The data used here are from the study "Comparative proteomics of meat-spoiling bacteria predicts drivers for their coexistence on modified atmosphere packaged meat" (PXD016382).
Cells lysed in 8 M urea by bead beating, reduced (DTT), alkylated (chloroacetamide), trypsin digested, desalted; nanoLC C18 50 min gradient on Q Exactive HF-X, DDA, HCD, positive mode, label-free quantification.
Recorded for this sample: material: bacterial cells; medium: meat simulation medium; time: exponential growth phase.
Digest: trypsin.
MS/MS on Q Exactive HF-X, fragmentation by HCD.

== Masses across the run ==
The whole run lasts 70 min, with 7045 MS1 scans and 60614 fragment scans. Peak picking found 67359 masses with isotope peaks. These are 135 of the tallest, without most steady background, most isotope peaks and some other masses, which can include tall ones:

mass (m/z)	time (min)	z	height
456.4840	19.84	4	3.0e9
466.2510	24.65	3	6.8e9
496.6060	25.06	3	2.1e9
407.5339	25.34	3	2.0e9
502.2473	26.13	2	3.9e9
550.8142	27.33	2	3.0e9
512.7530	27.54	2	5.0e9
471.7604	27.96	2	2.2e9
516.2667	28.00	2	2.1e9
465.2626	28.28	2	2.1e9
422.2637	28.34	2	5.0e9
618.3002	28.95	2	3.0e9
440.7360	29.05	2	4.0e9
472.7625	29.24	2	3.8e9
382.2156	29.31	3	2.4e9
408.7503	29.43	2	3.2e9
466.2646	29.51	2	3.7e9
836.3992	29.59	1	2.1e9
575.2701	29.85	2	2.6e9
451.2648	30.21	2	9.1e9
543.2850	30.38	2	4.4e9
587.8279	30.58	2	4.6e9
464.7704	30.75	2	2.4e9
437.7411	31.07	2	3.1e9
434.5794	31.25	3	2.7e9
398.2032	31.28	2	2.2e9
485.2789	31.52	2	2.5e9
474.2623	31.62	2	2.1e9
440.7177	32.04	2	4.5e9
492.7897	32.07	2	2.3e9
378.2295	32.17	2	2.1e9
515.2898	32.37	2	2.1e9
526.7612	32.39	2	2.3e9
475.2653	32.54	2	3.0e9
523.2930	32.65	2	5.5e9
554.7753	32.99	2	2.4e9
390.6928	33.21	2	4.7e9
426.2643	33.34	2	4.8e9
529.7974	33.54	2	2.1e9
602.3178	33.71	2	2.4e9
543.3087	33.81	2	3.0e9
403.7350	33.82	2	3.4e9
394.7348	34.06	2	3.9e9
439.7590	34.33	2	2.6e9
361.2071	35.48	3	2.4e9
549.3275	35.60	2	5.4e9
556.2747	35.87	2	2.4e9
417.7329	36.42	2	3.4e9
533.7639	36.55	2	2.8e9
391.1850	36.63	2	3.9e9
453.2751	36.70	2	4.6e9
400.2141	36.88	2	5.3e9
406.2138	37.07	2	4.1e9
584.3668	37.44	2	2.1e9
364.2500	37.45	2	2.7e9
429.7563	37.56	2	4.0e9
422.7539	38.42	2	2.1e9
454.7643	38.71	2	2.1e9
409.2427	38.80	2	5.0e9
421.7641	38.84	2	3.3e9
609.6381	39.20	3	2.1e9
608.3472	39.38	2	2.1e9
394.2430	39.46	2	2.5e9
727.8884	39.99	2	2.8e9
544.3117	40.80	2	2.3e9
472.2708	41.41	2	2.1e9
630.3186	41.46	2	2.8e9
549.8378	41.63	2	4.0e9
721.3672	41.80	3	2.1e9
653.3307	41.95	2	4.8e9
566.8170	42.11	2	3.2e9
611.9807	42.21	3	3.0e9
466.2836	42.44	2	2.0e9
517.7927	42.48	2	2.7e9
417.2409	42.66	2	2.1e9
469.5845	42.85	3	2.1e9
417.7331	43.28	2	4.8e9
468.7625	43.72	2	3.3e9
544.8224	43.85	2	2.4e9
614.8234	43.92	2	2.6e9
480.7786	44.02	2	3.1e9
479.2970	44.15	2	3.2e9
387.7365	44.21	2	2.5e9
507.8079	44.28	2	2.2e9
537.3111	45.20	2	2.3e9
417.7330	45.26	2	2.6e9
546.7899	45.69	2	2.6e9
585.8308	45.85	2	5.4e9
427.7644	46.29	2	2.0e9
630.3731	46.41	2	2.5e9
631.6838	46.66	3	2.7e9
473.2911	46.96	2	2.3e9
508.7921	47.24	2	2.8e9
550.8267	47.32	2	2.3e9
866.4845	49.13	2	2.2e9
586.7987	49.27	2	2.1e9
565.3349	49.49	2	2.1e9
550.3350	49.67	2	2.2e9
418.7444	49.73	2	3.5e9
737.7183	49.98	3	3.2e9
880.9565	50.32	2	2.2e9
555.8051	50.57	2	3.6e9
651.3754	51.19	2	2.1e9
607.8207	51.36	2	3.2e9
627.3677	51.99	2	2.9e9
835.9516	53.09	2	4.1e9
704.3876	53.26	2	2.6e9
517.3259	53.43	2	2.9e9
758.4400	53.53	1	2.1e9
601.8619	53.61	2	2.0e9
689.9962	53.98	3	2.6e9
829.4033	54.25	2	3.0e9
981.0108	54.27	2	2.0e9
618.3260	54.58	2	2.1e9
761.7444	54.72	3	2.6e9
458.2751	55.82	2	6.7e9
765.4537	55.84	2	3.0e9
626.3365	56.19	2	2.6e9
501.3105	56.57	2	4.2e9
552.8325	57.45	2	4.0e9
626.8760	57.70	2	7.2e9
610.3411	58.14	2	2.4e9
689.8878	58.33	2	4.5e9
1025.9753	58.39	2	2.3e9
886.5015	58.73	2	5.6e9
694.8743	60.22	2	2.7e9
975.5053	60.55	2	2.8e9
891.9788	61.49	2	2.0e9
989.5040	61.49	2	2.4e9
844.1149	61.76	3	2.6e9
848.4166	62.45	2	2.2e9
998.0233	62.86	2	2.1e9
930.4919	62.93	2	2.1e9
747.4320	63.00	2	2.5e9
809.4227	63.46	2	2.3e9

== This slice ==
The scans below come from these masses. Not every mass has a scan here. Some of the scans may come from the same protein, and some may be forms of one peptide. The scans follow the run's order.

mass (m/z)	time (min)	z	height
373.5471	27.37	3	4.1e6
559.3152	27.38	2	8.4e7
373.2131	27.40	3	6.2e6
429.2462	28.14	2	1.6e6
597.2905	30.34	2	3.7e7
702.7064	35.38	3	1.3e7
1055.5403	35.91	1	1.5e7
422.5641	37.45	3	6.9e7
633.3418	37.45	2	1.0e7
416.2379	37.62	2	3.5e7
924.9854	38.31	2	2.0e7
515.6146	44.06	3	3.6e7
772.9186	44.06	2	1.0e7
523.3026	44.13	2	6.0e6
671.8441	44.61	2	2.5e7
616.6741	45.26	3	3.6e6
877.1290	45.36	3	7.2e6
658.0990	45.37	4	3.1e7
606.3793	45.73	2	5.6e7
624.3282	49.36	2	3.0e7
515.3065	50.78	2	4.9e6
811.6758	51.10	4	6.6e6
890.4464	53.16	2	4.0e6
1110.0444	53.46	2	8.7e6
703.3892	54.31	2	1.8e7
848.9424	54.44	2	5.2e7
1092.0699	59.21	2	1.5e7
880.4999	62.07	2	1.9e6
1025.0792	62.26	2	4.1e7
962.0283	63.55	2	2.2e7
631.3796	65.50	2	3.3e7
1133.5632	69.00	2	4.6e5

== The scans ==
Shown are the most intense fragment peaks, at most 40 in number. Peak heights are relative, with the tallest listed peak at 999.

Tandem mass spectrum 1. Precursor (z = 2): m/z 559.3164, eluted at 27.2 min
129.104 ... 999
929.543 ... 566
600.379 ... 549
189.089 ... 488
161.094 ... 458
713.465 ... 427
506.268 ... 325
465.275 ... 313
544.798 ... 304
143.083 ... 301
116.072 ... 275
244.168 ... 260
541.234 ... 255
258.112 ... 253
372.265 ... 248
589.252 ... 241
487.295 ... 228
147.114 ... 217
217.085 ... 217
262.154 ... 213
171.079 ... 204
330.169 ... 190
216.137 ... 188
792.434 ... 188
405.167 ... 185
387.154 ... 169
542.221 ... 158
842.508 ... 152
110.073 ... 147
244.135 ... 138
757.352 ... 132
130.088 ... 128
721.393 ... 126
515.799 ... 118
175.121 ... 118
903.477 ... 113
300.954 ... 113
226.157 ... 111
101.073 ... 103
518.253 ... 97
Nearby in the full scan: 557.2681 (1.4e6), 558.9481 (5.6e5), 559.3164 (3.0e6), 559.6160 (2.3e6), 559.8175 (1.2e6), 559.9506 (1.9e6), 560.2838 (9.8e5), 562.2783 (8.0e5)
Ranking:
#1 STSEIIDKPK - 99%
Matched peaks:
147.11	y1
244.17	y2
372.27	y3
487.30	y4
600.38	y5
713.47	y6
842.51	y7
929.54	y8
465.28	y8²⁺
515.80	y9²⁺
189.09	b2
405.17	b4
518.25	b5
129.10	y1-H2O
130.09	y1-NH3
226.16	y2-H2O
171.08	b2-H2O
258.11	b3-H2O
387.15	b4-H2O
161.09	a2
217.09	internal SE
330.17	internal SEI

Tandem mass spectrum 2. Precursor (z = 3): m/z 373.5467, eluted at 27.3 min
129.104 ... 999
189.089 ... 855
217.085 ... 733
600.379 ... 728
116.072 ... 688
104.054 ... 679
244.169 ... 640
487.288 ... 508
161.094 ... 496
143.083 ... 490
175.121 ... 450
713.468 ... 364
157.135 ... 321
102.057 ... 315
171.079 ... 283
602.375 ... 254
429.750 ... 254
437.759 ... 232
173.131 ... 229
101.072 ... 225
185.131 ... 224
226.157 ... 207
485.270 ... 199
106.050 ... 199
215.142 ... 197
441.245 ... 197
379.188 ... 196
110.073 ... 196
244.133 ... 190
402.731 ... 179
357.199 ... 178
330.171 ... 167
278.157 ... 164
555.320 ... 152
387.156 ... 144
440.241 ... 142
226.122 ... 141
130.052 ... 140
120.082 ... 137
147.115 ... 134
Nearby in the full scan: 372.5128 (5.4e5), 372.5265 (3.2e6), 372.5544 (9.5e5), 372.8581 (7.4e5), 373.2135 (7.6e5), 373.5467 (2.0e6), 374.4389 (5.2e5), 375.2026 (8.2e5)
Ranking:
#1 STSEIIDKPK isolated at M+1 - 99%
Matched peaks:
147.12	y1
244.17	y2
600.38	y5
713.47	y6
189.09	b2
129.10	y1-H2O
226.16	y2-H2O
171.08	b2-H2O
387.16	b4-H2O
161.09	a2
330.17	internal SEI
102.06	imm(E)

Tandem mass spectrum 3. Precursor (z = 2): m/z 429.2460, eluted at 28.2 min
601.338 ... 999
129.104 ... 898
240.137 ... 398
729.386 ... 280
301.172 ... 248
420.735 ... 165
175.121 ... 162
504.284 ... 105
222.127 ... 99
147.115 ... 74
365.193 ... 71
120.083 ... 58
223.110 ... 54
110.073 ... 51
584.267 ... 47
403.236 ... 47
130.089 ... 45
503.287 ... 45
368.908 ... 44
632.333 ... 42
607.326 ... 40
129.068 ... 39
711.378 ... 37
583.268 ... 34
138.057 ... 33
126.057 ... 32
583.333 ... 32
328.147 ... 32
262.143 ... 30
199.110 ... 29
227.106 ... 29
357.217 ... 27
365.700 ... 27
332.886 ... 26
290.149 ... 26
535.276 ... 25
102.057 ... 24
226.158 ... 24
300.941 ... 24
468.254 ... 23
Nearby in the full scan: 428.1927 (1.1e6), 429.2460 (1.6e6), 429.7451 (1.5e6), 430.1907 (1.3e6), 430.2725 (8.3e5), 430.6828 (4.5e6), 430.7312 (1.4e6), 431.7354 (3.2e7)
Ranking:
#1 KPELQDK - 98%
Matched peaks:
147.12	y1
262.14	y2
503.29	y4
632.33	y5
729.39	y6
365.19	y6²⁺
226.16	b2
711.38	b6
129.10	y1-H2O
130.09	y1-NH3
420.74	parent-NH3²⁺
102.06	imm(E)

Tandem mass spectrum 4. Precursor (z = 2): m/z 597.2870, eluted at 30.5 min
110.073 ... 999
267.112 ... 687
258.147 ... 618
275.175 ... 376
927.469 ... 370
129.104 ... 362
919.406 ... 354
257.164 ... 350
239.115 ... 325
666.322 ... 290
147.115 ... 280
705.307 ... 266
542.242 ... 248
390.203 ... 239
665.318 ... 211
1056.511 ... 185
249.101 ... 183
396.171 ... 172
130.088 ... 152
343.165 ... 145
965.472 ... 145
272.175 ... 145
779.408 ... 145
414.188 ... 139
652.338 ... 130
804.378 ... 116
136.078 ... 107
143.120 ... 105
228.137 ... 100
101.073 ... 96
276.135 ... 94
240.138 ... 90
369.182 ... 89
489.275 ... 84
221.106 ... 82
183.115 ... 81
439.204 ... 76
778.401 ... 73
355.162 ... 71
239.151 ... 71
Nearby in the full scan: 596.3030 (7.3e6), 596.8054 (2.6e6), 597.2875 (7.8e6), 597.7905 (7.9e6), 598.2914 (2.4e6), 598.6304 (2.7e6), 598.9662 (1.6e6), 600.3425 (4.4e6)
Ranking:
#1 HEFQYVDQK - 90%
Matched peaks:
147.12	y1
275.18	y2
390.20	y3
489.28	y4
652.34	y5
927.47	y7
1056.51	y8
267.11	b2
542.24	b4
705.31	b5
804.38	b6
919.41	b7
129.10	y1-H2O
130.09	y1-NH3
257.16	y2-H2O
258.15	y2-NH3
249.10	b2-H2O
396.17	b3-H2O
239.12	a2
276.14	internal FQ
343.17	internal VDQ
439.20	internal FQY
101.07	imm(Q)
110.07	imm(H)
136.08	imm(Y)

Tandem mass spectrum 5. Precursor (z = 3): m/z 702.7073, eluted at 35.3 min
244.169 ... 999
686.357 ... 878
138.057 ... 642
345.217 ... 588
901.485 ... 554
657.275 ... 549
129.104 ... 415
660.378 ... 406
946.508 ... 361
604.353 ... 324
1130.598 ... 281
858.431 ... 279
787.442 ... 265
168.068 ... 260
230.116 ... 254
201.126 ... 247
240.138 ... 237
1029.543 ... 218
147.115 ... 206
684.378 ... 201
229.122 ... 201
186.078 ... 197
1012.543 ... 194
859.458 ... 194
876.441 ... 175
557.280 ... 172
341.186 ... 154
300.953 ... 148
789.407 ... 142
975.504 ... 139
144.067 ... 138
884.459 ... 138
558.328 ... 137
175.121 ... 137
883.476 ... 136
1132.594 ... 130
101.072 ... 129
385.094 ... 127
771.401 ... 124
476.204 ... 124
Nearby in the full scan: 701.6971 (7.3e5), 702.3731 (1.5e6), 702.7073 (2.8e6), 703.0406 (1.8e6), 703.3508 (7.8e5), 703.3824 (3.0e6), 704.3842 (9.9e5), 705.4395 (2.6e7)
Ranking:
#1 EKTDTTLSVTQNTQNVTPK isolated at M+1 - 99%
Matched peaks:
147.12	y1
244.17	y2
345.22	y3
558.33	y5
787.44	y7
901.49	y8
1029.54	y9
1130.60	y10
789.41	b7
876.44	b8
975.50	b9
129.10	y1-H2O
883.48	y8-H2O
884.46	y8-NH3
557.28	y10-NH3²⁺
240.14	b2-H2O
341.19	b3-H2O
771.40	b7-H2O
858.43	b8-H2O
201.13	internal LS
230.12	internal TQ
101.07	imm(Q)

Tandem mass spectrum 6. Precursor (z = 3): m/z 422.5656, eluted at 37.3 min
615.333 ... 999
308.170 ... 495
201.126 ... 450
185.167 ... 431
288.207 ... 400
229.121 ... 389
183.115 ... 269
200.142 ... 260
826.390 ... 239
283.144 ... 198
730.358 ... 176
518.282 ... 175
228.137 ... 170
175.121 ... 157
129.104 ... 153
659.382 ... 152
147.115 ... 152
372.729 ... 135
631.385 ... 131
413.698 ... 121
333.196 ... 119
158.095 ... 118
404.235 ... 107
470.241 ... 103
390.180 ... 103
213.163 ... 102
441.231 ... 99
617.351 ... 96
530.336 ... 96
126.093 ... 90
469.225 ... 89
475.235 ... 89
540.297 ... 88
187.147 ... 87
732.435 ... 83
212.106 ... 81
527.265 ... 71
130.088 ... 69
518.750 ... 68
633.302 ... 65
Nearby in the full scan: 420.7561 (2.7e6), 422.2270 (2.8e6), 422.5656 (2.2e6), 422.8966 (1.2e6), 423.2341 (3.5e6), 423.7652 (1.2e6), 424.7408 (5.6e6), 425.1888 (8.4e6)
Ranking:
#1 VLNLGNDHDIR - 99%
Matched peaks:
175.12	y1
288.21	y2
540.30	y4
826.39	y7
413.70	y7²⁺
470.24	y8²⁺
527.27	y9²⁺
213.16	b2
158.10	y1-NH3
518.75	y9-NH3²⁺
185.17	a2
Apparently also in the isolation window: IDPNAWK, charge 2, m/z 422.23; its peaks: y1 147.12, b2 229.12, y2 333.20, y3 404.24, y4 518.28, y5 615.33, y6 730.36

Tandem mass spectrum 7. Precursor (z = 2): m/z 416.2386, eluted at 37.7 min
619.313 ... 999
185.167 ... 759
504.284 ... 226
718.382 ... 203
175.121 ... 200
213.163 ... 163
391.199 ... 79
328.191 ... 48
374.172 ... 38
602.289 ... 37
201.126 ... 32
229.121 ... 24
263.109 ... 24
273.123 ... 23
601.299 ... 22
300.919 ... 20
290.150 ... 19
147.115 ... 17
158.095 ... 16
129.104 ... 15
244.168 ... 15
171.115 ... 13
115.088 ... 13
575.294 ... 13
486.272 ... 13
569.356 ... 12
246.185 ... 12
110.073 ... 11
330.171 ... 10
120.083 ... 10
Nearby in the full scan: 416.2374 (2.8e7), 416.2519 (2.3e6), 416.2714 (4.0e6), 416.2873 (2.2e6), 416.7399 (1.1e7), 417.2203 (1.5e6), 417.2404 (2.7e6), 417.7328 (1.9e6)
Ranking:
#1 LVDLTDR - 98%
Matched peaks:
175.12	y1
290.15	y2
391.20	y3
504.28	y4
619.31	y5
718.38	y6
213.16	b2
328.19	b3
158.10	y1-NH3
273.12	y2-NH3
374.17	y3-NH3
486.27	y4-H2O
601.30	y5-H2O
602.29	y5-NH3
185.17	a2
201.13	internal DL-CO
229.12	internal DL
330.17	internal DLT

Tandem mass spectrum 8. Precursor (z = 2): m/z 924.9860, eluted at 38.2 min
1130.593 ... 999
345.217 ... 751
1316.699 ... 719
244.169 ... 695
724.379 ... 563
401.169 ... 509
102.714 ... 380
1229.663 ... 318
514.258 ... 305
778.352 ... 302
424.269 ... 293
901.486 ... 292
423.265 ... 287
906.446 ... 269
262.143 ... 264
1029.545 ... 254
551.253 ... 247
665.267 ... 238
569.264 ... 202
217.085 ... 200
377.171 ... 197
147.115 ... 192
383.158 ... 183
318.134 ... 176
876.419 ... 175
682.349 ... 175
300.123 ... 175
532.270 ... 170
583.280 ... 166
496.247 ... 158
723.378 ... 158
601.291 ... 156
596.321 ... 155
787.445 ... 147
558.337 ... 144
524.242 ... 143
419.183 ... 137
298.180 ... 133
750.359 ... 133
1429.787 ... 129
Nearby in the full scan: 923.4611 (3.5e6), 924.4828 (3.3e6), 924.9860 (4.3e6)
Ranking:
#1 TDTTLSVTQNTQNVTPK isolated at M+1 - 99%
Matched peaks:
147.12	y1
244.17	y2
345.22	y3
558.34	y5
787.45	y7
901.49	y8
1029.55	y9
1130.59	y10
1229.66	y11
1316.70	y12
1429.79	y13
217.09	b2
318.13	b3
419.18	b4
532.27	b5
300.12	b3-H2O
401.17	b4-H2O
514.26	b5-H2O
601.29	b6-H2O
298.18	internal VTP

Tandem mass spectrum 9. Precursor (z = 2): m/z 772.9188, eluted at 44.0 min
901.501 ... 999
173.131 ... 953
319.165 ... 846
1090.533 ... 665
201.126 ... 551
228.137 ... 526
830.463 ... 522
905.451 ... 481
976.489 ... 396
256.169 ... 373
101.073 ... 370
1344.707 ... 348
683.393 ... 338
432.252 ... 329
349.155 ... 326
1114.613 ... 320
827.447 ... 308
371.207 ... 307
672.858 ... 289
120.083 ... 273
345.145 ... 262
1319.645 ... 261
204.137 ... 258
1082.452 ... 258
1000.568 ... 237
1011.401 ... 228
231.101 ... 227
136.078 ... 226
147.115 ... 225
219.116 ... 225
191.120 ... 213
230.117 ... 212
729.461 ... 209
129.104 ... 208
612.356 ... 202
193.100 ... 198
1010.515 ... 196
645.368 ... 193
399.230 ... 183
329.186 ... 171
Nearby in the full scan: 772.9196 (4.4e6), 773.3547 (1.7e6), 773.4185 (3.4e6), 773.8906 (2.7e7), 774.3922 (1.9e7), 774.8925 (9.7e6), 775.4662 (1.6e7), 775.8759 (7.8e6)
Ranking:
#1 TVTENVAFALQHSK - 99%
Matched peaks:
147.12	y1
371.21	y3
612.36	y5
683.39	y6
830.46	y7
901.50	y8
1000.57	y9
1114.61	y10
1344.71	y12
672.86	y12²⁺
201.13	b2
129.10	y1-H2O
173.13	a2
345.15	internal TEN
101.07	imm(Q)
120.08	imm(F)

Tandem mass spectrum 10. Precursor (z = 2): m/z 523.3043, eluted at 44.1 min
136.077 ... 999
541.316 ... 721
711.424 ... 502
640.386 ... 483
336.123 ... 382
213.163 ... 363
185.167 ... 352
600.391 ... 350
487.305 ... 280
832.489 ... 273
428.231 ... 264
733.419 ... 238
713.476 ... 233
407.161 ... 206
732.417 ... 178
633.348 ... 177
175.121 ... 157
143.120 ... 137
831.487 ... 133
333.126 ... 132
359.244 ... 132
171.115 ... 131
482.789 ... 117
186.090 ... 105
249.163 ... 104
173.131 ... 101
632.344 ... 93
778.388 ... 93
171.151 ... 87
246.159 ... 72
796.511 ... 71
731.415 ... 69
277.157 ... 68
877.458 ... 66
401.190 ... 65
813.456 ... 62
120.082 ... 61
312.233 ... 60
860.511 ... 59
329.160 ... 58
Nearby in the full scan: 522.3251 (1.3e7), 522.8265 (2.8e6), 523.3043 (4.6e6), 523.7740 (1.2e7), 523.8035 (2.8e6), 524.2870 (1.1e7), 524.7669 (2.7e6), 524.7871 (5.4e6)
Ranking:
#1 ANM[Oxidation]LIQLAR - 99%
Matched peaks:
175.12	y1
246.16	y2
359.24	y3
487.31	y4
600.39	y5
713.48	y6
860.51	y7
186.09	b2
333.13	b3
796.51	y7-CH4SO

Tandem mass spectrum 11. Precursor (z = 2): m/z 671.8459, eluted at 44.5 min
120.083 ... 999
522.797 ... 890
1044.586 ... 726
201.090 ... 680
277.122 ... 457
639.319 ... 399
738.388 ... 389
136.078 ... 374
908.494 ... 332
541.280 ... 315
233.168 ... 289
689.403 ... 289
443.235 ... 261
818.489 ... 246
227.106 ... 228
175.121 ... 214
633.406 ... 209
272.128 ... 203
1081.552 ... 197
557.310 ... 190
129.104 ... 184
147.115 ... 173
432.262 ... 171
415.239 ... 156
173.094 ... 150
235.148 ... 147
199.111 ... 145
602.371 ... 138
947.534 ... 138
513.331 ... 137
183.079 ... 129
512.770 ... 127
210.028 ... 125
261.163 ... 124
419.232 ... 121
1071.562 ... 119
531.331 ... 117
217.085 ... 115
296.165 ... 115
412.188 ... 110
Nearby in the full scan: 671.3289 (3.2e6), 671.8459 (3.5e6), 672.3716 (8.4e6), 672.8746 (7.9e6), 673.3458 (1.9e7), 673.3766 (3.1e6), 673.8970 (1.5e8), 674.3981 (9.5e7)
Ranking:
#1 GDVYGIVGYSGAGK - 90%
Matched peaks:
147.12	y1
419.23	y5
639.32	y7
738.39	y8
908.49	y10
1071.56	y11
272.13	b3
129.10	y1-H2O
136.08	imm(Y)
Apparently also in the isolation window: EAVPENAPILYK, charge 2, m/z 672.38; its peaks: b2 201.09, y5 633.41, y7 818.49, y8 947.53, y9 1044.59

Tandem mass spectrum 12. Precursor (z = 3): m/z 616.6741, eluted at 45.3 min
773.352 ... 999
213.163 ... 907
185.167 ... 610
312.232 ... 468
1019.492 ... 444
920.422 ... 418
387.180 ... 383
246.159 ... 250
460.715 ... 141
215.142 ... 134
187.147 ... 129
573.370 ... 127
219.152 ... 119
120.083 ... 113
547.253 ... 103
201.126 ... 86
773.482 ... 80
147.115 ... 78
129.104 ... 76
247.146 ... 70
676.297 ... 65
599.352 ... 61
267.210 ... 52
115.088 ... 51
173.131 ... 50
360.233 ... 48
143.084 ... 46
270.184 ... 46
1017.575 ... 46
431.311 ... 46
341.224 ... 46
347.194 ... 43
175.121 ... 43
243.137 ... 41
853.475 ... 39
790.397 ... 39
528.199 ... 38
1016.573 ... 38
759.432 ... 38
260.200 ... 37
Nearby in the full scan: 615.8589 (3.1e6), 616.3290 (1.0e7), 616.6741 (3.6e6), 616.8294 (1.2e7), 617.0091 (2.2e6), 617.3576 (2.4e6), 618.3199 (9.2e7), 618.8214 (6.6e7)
Ranking:
#1 AATSTLADHHVEIEILK - 90%
Matched peaks:
147.12	y1
260.20	y2
187.15	y3²⁺
759.43	y13²⁺
853.48	y15²⁺
143.08	b2
129.10	y1-H2O
115.09	a2
Apparently also in the isolation window: VIVFPEGEDAR, charge 2, m/z 616.33; its peaks: y1 175.12, b2 213.16, y2 246.16, b3 312.23, y5 547.25, y6 676.30, y7 773.35, y8 920.42, y9 1019.49

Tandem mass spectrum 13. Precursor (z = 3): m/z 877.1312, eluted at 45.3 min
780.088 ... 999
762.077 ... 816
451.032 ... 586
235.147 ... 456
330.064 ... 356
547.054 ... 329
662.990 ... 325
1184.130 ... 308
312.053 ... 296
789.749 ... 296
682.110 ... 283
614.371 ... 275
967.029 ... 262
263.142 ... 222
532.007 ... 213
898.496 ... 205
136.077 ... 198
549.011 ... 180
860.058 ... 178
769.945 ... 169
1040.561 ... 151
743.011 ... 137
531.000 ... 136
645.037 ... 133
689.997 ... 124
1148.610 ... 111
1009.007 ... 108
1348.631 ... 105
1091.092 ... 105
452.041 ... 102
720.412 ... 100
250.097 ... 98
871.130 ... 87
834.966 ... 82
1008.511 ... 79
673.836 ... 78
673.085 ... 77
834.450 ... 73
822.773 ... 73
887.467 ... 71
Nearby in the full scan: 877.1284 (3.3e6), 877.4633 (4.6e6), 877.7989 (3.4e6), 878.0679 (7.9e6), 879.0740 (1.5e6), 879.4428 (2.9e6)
Ranking:
#1 YVADTFHQEVRPISVGTDAPASIR - 99%
Matched peaks:
614.37	y6
887.47	y9
720.41	y14²⁺
769.95	y15²⁺
898.50	y17²⁺
967.03	y18²⁺
1040.56	y19²⁺
1091.09	y20²⁺
1148.61	y21²⁺
1184.13	y22²⁺
789.75	y22³⁺
822.77	y23³⁺
263.14	b2
673.84	b11²⁺
1008.51	b18²⁺
235.15	a2
871.13	parent-H2O³⁺
136.08	imm(Y)
1009.01	b18²⁺+i

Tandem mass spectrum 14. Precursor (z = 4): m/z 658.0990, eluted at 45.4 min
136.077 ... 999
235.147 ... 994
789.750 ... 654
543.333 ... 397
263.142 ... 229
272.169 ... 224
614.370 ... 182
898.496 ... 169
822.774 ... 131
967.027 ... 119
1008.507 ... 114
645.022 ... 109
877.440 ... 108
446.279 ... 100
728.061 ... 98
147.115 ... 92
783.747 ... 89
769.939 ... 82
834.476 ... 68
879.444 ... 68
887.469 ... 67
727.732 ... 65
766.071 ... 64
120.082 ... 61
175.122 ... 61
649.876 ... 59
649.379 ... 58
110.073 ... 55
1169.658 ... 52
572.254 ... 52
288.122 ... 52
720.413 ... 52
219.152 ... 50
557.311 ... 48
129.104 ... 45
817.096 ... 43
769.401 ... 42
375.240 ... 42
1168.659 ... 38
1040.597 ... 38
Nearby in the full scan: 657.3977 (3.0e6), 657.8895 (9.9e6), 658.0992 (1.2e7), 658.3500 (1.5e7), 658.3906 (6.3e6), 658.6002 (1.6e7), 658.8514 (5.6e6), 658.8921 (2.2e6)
Same neutral mass as scan 13, at another charge and at about the same time. Recurring here: that scan's y6, y9, y14²⁺, y15²⁺, y17²⁺, y18²⁺, y22³⁺ and y23³⁺.
Ranking:
#1 YVADTFHQEVRPISVGTDAPASIR - 99%
Matched peaks:
175.12	y1
375.24	y3
446.28	y4
543.33	y5
272.17	y5²⁺
614.37	y6
887.47	y9
720.41	y14²⁺
769.94	y15²⁺
834.48	y16²⁺
898.50	y17²⁺
967.03	y18²⁺
645.02	y18³⁺
727.73	y20³⁺
766.07	y21³⁺
789.75	y22³⁺
822.77	y23³⁺
263.14	b2
1008.51	b18²⁺
235.15	a2
288.12	internal ADT
110.07	imm(H)
120.08	imm(F)
136.08	imm(Y)
728.06	y20³⁺+i

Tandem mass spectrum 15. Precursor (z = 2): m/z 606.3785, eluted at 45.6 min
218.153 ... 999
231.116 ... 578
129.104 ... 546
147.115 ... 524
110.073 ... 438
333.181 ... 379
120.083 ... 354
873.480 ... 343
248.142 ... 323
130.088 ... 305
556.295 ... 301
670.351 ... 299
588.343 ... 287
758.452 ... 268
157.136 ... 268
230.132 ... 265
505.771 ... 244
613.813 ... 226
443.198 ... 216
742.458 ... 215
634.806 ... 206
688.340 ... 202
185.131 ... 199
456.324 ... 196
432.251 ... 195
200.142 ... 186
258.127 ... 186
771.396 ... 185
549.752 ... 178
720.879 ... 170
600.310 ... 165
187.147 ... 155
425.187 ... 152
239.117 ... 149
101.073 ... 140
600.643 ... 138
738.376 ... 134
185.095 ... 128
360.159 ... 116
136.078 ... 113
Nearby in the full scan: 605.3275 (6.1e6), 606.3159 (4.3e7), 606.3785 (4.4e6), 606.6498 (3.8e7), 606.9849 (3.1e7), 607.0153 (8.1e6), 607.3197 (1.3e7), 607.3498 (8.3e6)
Ranking:
#1 AIATISAQPLVK - 90%
Matched peaks:
147.12	y1
456.32	y4
742.46	y7
185.13	b2
130.09	y1-NH3
157.14	a2

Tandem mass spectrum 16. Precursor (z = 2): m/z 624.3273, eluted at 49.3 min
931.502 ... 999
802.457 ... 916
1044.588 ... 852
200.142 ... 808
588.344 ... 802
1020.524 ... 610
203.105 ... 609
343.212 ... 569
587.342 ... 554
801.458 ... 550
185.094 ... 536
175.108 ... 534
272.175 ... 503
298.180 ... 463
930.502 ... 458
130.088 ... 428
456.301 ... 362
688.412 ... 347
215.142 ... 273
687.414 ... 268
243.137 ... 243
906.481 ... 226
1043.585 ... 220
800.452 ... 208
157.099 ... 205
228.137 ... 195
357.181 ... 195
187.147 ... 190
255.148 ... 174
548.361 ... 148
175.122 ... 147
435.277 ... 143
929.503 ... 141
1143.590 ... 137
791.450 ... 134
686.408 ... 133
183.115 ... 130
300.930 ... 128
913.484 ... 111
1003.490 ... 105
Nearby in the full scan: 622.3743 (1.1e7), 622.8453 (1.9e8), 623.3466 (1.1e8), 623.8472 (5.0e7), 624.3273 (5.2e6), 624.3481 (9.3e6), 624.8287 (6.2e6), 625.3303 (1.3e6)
Ranking:
#1 NLNDNELFIR - 90%
Matched peaks:
175.12	y1
435.28	y3
548.36	y4
791.45	y6
906.48	y7
1020.52	y8
228.14	b2
1003.49	y8-NH3
200.14	a2
Apparently also in the isolation window: TTLENVMLAPR, charge 2, m/z 622.85; its peaks: b2 203.11, y2 272.18, y3 343.21, y4 456.30, y5 587.34, y6 686.41, y7 800.45, y8 929.50

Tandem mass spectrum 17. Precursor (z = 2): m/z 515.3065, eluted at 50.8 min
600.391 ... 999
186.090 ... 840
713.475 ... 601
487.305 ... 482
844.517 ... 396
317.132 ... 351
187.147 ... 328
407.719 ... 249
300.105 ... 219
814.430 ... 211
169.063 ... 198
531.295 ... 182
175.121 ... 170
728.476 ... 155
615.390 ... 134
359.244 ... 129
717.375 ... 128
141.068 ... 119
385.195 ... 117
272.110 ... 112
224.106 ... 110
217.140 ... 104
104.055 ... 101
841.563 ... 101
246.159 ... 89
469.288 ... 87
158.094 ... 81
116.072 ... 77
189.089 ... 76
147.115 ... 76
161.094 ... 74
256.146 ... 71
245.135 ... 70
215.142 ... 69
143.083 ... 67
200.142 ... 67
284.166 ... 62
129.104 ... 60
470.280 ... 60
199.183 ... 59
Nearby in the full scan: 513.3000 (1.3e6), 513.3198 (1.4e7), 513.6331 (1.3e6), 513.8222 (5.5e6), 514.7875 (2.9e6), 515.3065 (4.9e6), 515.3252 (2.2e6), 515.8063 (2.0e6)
Against scan 10, this peptide measures about 16.00 Da lighter. Recurring here: that scan's b2, y1, y2, y3, y4, y5 and y6. Moved by the same mass: that scan's b3 to 317.13, y7 to 844.52.
Ranking:
#1 ANMLIQLAR - 99%
Matched peaks:
175.12	y1
246.16	y2
359.24	y3
487.31	y4
600.39	y5
713.48	y6
844.52	y7
186.09	b2
317.13	b3
470.28	y4-NH3
169.06	b2-NH3
300.11	b3-NH3
158.09	a2
217.14	internal ML-CO
245.14	internal ML
104.06	imm(M)

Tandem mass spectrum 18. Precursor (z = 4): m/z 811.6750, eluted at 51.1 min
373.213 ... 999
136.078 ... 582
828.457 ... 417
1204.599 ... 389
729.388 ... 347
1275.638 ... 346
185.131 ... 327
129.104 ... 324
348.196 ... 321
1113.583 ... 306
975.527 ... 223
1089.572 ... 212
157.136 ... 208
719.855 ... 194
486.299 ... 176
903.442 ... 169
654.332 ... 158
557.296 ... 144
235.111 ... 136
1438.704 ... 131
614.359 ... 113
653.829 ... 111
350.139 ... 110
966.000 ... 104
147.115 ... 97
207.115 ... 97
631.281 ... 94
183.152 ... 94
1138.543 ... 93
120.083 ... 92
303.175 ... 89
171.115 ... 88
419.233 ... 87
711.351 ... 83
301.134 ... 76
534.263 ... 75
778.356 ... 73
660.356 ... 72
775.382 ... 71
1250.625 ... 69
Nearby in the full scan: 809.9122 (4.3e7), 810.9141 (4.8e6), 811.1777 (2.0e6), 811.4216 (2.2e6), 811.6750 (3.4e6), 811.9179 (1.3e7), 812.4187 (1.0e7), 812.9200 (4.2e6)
Ranking:
#1 AIKPELQDKFNNQFEQPTPIQDAVWER isolated at M+2 - 60%
Matched peaks:
660.36	y5
775.38	y6
903.44	y7
1113.58	y9
557.30	y9²⁺
185.13	b2
966.00	b16²⁺
157.14	a2
120.08	imm(F)

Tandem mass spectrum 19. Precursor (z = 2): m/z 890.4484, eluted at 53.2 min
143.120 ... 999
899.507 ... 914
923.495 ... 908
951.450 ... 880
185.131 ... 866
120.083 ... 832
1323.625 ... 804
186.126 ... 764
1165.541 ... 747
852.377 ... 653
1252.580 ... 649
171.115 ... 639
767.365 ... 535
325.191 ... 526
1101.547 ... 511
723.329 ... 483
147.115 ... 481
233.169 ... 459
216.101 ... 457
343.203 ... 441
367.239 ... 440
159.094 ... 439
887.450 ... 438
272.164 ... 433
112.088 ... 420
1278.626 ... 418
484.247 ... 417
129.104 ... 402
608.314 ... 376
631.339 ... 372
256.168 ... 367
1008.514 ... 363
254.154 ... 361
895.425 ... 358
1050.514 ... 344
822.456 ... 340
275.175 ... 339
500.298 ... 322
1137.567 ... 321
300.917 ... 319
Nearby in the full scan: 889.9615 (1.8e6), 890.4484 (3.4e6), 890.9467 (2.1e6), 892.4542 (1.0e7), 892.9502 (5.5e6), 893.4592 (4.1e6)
Ranking: none found

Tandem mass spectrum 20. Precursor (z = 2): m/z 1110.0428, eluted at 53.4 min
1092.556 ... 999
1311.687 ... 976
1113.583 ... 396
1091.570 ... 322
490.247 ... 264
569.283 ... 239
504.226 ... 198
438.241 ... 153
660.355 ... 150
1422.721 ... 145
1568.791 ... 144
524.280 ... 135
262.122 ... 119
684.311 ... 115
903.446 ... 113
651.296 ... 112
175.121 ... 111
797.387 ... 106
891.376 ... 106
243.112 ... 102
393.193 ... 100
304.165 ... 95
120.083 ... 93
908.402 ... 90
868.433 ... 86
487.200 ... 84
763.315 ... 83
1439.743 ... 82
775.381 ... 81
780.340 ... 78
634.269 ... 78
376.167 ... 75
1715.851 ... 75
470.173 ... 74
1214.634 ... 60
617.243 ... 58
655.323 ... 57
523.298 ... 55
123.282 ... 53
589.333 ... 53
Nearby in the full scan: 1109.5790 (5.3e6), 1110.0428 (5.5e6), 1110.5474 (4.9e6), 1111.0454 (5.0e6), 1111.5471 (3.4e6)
Ranking:
#1 FNNQFEQPTPIQDAVWER - 99%
Matched peaks:
175.12	y1
304.17	y2
490.25	y3
660.36	y5
775.38	y6
903.45	y7
1113.58	y9
1214.63	y10
1311.69	y11
1439.74	y12
1568.79	y13
1715.85	y14
262.12	b2
376.17	b3
504.23	b4
651.30	b5
780.34	b6
908.40	b7
1422.72	y12-NH3
487.20	b4-NH3
634.27	b5-NH3
763.32	b6-NH3
891.38	b7-NH3
243.11	internal NQ
120.08	imm(F)

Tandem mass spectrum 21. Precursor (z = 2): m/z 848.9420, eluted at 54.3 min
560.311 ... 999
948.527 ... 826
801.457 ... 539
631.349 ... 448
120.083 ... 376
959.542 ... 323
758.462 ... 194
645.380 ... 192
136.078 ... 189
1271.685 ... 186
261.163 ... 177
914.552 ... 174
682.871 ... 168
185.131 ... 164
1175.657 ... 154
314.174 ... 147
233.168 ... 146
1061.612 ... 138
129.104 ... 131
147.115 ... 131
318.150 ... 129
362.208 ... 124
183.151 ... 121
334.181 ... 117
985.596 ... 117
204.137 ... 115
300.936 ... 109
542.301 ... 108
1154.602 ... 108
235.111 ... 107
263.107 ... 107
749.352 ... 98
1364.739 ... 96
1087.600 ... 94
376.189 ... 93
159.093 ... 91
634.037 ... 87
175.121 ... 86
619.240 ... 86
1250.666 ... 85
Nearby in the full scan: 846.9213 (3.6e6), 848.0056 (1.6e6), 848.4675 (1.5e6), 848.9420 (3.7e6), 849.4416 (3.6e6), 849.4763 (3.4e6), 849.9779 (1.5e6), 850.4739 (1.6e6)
Ranking:
#1 FSTGENIFGLAPTGTGK - 99%
Matched peaks:
147.12	y1
204.14	y2
362.21	y4
560.31	y6
631.35	y7
801.46	y9
948.53	y10
1061.61	y11
1175.66	y12
235.11	b2
749.35	b7
129.10	y1-H2O
542.30	y6-H2O
318.15	b3-H2O
619.24	b6-NH3
233.17	internal IF-CO
261.16	internal IF
120.08	imm(F)
Apparently also in the isolation window: LAELGNDAGVIGAASLAR, charge 2, m/z 849.48; its peaks: y1 175.12, b2 185.13, b3 314.17, y7 645.38, y8 758.46, y10 914.55, y11 985.60, y14 1271.69

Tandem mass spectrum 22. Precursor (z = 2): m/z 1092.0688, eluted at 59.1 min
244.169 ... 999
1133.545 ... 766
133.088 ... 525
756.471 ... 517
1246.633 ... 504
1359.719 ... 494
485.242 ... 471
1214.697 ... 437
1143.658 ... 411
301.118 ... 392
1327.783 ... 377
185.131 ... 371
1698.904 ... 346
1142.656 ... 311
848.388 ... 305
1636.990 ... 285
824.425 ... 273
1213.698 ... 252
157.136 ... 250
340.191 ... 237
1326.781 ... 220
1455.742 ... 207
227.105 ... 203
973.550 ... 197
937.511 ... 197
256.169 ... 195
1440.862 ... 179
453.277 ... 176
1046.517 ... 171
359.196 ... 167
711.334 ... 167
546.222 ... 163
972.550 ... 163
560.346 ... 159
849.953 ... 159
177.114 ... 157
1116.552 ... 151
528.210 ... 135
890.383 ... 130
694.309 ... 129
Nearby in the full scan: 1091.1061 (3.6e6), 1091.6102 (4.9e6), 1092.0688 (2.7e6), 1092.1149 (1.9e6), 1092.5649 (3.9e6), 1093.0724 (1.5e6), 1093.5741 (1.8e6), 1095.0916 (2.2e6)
Ranking:
#1 ALANDPEILISDEATSALDPK - 99%
Matched peaks:
244.17	y2
359.20	y3
1046.52	y10
1133.55	y11
1246.63	y12
1359.72	y13
1698.90	y16
849.95	y16²⁺
185.13	b2
256.17	b3
485.24	b5
711.33	b7
824.43	b8
937.51	b9
694.31	b7-NH3
157.14	a2
227.11	internal PE
301.12	internal AND
340.19	internal PEI
453.28	internal PEIL
Apparently also in the isolation window: TADGNSPVILAGITDPVGSGLVK, charge 2, m/z 1091.11; its peaks: b6 546.22, y6 560.35, y8 756.47, y10 972.55, y12 1142.66, y13 1213.70, y14 1326.78

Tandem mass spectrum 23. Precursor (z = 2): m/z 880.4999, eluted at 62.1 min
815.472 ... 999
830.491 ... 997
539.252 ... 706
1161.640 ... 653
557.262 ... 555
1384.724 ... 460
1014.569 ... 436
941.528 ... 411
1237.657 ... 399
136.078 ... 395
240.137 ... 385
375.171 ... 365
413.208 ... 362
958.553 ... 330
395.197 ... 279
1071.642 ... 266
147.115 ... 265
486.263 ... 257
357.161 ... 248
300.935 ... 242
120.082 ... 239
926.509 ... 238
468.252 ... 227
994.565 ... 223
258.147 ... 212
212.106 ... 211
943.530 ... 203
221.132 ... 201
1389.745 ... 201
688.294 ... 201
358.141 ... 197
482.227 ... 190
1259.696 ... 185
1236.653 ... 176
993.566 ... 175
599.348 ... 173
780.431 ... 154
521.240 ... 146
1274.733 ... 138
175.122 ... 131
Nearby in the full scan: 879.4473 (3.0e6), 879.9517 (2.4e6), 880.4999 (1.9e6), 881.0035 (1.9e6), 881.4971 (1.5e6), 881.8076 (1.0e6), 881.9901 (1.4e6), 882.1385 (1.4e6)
Ranking:
#1 GSLLDIFAQPTQQLTK - 90%
Matched peaks:
147.12	y1
815.47	y7
943.53	y8
1014.57	y9
1161.64	y10
1274.73	y11
1389.75	y12
258.15	b3
486.26	b5
599.35	b6
926.51	y8-NH3
240.14	b3-H2O
468.25	b5-H2O
120.08	imm(F)

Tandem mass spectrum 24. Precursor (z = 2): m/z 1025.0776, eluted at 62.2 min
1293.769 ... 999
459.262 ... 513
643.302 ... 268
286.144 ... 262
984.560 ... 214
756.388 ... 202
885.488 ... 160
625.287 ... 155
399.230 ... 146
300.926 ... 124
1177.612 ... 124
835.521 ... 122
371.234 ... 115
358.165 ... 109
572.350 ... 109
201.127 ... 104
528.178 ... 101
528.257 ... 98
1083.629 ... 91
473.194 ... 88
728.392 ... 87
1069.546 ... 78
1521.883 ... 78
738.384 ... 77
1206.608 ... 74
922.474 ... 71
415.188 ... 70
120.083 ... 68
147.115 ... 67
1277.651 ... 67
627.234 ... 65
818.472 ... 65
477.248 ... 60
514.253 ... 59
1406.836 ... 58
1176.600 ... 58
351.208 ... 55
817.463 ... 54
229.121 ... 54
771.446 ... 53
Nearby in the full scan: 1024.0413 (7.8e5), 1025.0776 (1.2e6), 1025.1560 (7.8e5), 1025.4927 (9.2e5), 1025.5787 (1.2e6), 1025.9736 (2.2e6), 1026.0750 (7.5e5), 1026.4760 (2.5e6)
Ranking:
#1 GLDIEDLPLVVNAQIPQSK - 50%
#2 GLDIEDLPLVVNAQLPQSK - 50%
Leucine and isoleucine cannot be told apart here.
Matched peaks (first sequence):
147.12	y1
459.26	y4
572.35	y5
771.45	y7
885.49	y8
984.56	y9
1083.63	y10
1293.77	y12
1521.88	y14
286.14	b3
399.23	b4
643.30	b6
756.39	b7
625.29	b6-H2O
738.38	b7-H2O
371.23	a4
728.39	a7
201.13	internal LD-CO
229.12	internal LD
358.17	internal DIE
473.19	internal DIED

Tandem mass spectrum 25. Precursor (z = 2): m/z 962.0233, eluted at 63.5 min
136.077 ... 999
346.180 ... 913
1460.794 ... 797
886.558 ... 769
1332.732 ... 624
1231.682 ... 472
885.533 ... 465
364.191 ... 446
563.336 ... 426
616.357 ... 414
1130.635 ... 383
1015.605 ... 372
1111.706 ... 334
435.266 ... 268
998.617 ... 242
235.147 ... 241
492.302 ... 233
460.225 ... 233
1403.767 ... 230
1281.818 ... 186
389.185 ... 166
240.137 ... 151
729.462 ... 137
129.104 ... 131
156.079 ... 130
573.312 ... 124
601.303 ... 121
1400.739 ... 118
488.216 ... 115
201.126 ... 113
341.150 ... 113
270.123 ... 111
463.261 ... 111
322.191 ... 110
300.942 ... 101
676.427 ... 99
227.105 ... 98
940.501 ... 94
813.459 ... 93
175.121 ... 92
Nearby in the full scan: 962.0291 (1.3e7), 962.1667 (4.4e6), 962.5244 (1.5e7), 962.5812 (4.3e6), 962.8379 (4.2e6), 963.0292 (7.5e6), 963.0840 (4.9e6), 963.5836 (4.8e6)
Ranking:
#1 LSYVGATTDEPLIAGLFR - 99%
Matched peaks:
175.12	y1
322.19	y2
492.30	y4
563.34	y5
676.43	y6
886.56	y8
1015.61	y9
1130.64	y10
1231.68	y11
1332.73	y12
1403.77	y13
1460.79	y14
201.13	b2
364.19	b3
463.26	b4
346.18	b3-H2O
573.31	b6-H2O
435.27	a4
227.11	internal EP
136.08	imm(Y)
Apparently also in the isolation window: VLSGSAQGILIGVLPAAVMK, charge 2, m/z 962.58; its peaks: y6 616.36, b9 813.46, y9 885.53, y10 998.62, y11 1111.71, y13 1281.82

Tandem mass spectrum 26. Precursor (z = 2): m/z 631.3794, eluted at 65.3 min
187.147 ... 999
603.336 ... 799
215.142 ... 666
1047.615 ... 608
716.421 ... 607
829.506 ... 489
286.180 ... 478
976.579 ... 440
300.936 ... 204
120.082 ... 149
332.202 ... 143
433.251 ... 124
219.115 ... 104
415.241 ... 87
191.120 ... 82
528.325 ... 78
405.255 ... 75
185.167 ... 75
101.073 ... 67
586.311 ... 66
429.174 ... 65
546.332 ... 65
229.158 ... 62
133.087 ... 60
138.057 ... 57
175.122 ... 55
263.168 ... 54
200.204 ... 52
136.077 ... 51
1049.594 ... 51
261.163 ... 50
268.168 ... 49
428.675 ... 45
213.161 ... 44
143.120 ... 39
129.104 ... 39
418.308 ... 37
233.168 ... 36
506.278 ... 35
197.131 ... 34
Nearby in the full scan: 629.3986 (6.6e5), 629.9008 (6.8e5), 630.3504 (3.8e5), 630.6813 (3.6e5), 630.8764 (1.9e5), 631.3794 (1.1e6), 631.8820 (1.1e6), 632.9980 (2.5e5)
Ranking:
#1 TLAFILPMLSR - 99%
Matched peaks:
175.12	y1
506.28	y4
603.34	y5
716.42	y6
829.51	y7
976.58	y8
1047.62	y9
215.14	b2
286.18	b3
433.25	b4
546.33	b5
586.31	y5-NH3
197.13	b2-H2O
268.17	b3-H2O
415.24	b4-H2O
528.33	b5-H2O
187.15	a2
405.26	a4
191.12	internal AF-CO
219.12	internal AF
233.17	internal FI-CO
261.16	internal FI
332.20	internal LAF
120.08	imm(F)

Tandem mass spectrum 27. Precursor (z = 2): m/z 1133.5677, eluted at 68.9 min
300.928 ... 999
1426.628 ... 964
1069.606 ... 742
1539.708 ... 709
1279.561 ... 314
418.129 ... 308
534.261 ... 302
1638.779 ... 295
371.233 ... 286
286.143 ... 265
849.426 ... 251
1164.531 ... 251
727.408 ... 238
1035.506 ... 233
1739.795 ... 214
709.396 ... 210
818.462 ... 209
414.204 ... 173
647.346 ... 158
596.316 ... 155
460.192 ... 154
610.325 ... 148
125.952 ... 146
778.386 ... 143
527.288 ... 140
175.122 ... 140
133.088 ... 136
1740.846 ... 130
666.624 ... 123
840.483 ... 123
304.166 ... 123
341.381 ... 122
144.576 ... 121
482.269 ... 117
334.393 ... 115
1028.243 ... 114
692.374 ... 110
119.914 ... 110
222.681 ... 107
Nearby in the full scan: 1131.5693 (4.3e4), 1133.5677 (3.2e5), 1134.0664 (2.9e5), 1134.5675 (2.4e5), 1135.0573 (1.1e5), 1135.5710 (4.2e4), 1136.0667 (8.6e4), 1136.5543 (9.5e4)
Ranking:
#1 LN[Deamidated]GIQTVIFDEADAMLTEER - 95%
Matched peaks:
175.12	y1
304.17	y2
534.26	y4
647.35	y5
778.39	y6
849.43	y7
1035.51	y9
1164.53	y10
1279.56	y11
1426.63	y12
1539.71	y13
1638.78	y14
286.14	b3
527.29	b5
727.41	b7
840.48	b8
610.33	b6-H2O
709.40	b7-H2O
414.20	internal N[Deamidated]GIQ

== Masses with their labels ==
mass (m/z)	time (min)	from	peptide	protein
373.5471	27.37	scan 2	STSEIIDKPK isolated at M+1	ATP-dependent RNA helicase YfmL (A0ABM9V7G7)
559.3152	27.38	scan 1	STSEIIDKPK	ATP-dependent RNA helicase YfmL (A0ABM9V7G7)
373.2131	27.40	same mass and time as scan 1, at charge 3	STSEIIDKPK	ATP-dependent RNA helicase YfmL (A0ABM9V7G7)
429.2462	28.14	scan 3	KPELQDK	ATP-dependent RNA helicase YfmL (A0ABM9V7G7)
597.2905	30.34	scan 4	HEFQYVDQK	ATP-dependent RNA helicase YfmL (A0ABM9V7G7)
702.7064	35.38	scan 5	EKTDTTLSVTQNTQNVTPK isolated at M+1	ATP-dependent RNA helicase YfmL (A0ABM9V7G7)
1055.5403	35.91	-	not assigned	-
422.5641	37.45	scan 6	VLNLGNDHDIR	ATP-dependent RNA helicase YfmL (A0ABM9V7G7)
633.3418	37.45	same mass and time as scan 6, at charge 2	VLNLGNDHDIR	ATP-dependent RNA helicase YfmL (A0ABM9V7G7)
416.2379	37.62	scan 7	LVDLTDR	Methionine ABC transporter ATP-binding protein (A0ABM9V6F5)
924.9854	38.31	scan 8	TDTTLSVTQNTQNVTPK isolated at M+1	ATP-dependent RNA helicase YfmL (A0ABM9V7G7)
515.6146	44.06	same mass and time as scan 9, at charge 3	TVTENVAFALQHSK	Methionine ABC transporter ATP-binding protein (A0ABM9V6F5)
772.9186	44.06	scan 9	TVTENVAFALQHSK	Methionine ABC transporter ATP-binding protein (A0ABM9V6F5)
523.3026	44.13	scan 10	ANM[Oxidation]LIQLAR	ATP-dependent RNA helicase YfmL (A0ABM9V7G7)
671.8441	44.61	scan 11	GDVYGIVGYSGAGK	Methionine ABC transporter ATP-binding protein (A0ABM9V6F5)
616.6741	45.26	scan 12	AATSTLADHHVEIEILK	Methionine ABC transporter ATP-binding protein (A0ABM9V6F5)
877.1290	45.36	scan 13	YVADTFHQEVRPISVGTDAPASIR	ATP-dependent RNA helicase YfmL (A0ABM9V7G7)
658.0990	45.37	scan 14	YVADTFHQEVRPISVGTDAPASIR	ATP-dependent RNA helicase YfmL (A0ABM9V7G7)
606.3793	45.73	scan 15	AIATISAQPLVK	Methionine ABC transporter ATP-binding protein (A0ABM9V6F5)
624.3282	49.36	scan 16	NLNDNELFIR	Methionine ABC transporter ATP-binding protein (A0ABM9V6F5)
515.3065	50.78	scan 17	ANMLIQLAR	ATP-dependent RNA helicase YfmL (A0ABM9V7G7)
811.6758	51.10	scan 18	AIKPELQDKFNNQFEQPTPIQDAVWER isolated at M+2 (uncertain)	ATP-dependent RNA helicase YfmL (A0ABM9V7G7), if the peptide is right
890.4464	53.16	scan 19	not assigned	-
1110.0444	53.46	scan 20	FNNQFEQPTPIQDAVWER	ATP-dependent RNA helicase YfmL (A0ABM9V7G7)
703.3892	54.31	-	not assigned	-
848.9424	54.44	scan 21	FSTGENIFGLAPTGTGK	ATP-dependent RNA helicase YfmL (A0ABM9V7G7)
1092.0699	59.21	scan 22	ALANDPEILISDEATSALDPK	Methionine ABC transporter ATP-binding protein (A0ABM9V6F5)
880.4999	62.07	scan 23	GSLLDIFAQPTQQLTK	Methionine ABC transporter ATP-binding protein (A0ABM9V6F5)
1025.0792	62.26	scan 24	GLDIEDLPLVVNAQIPQSK (I or L uncertain)	ATP-dependent RNA helicase YfmL (A0ABM9V7G7)
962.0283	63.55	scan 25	LSYVGATTDEPLIAGLFR	Methionine ABC transporter ATP-binding protein (A0ABM9V6F5)
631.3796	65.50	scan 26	TLAFILPMLSR	ATP-dependent RNA helicase YfmL (A0ABM9V7G7)
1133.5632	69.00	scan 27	LN[Deamidated]GIQTVIFDEADAMLTEER	ATP-dependent RNA helicase YfmL (A0ABM9V7G7)

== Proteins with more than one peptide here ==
- Scans 1, 2, 3, 4, 5, 6, 8, 10, 13, 14, 17, 20, 21, 24, 26 and 27: 13 peptides of ATP-dependent RNA helicase YfmL (C122C_1501, A0ABM9V7G7). These scans cover residues 4-56, 136-155, 185-217, 220-228, 294-312, 331-341, 384-402 and 407-416 of its 438 residues. Scan 18 may belong here too.
- Scans 7, 9, 11, 12, 15, 16, 22, 23 and 25: 9 peptides of Methionine ABC transporter ATP-binding protein (C122C_1404, A0ABM9V6F5). These scans cover residues 35-48, 112-125, 141-147, 168-188, 237-252, 264-303 and 340-356 of its 359 residues.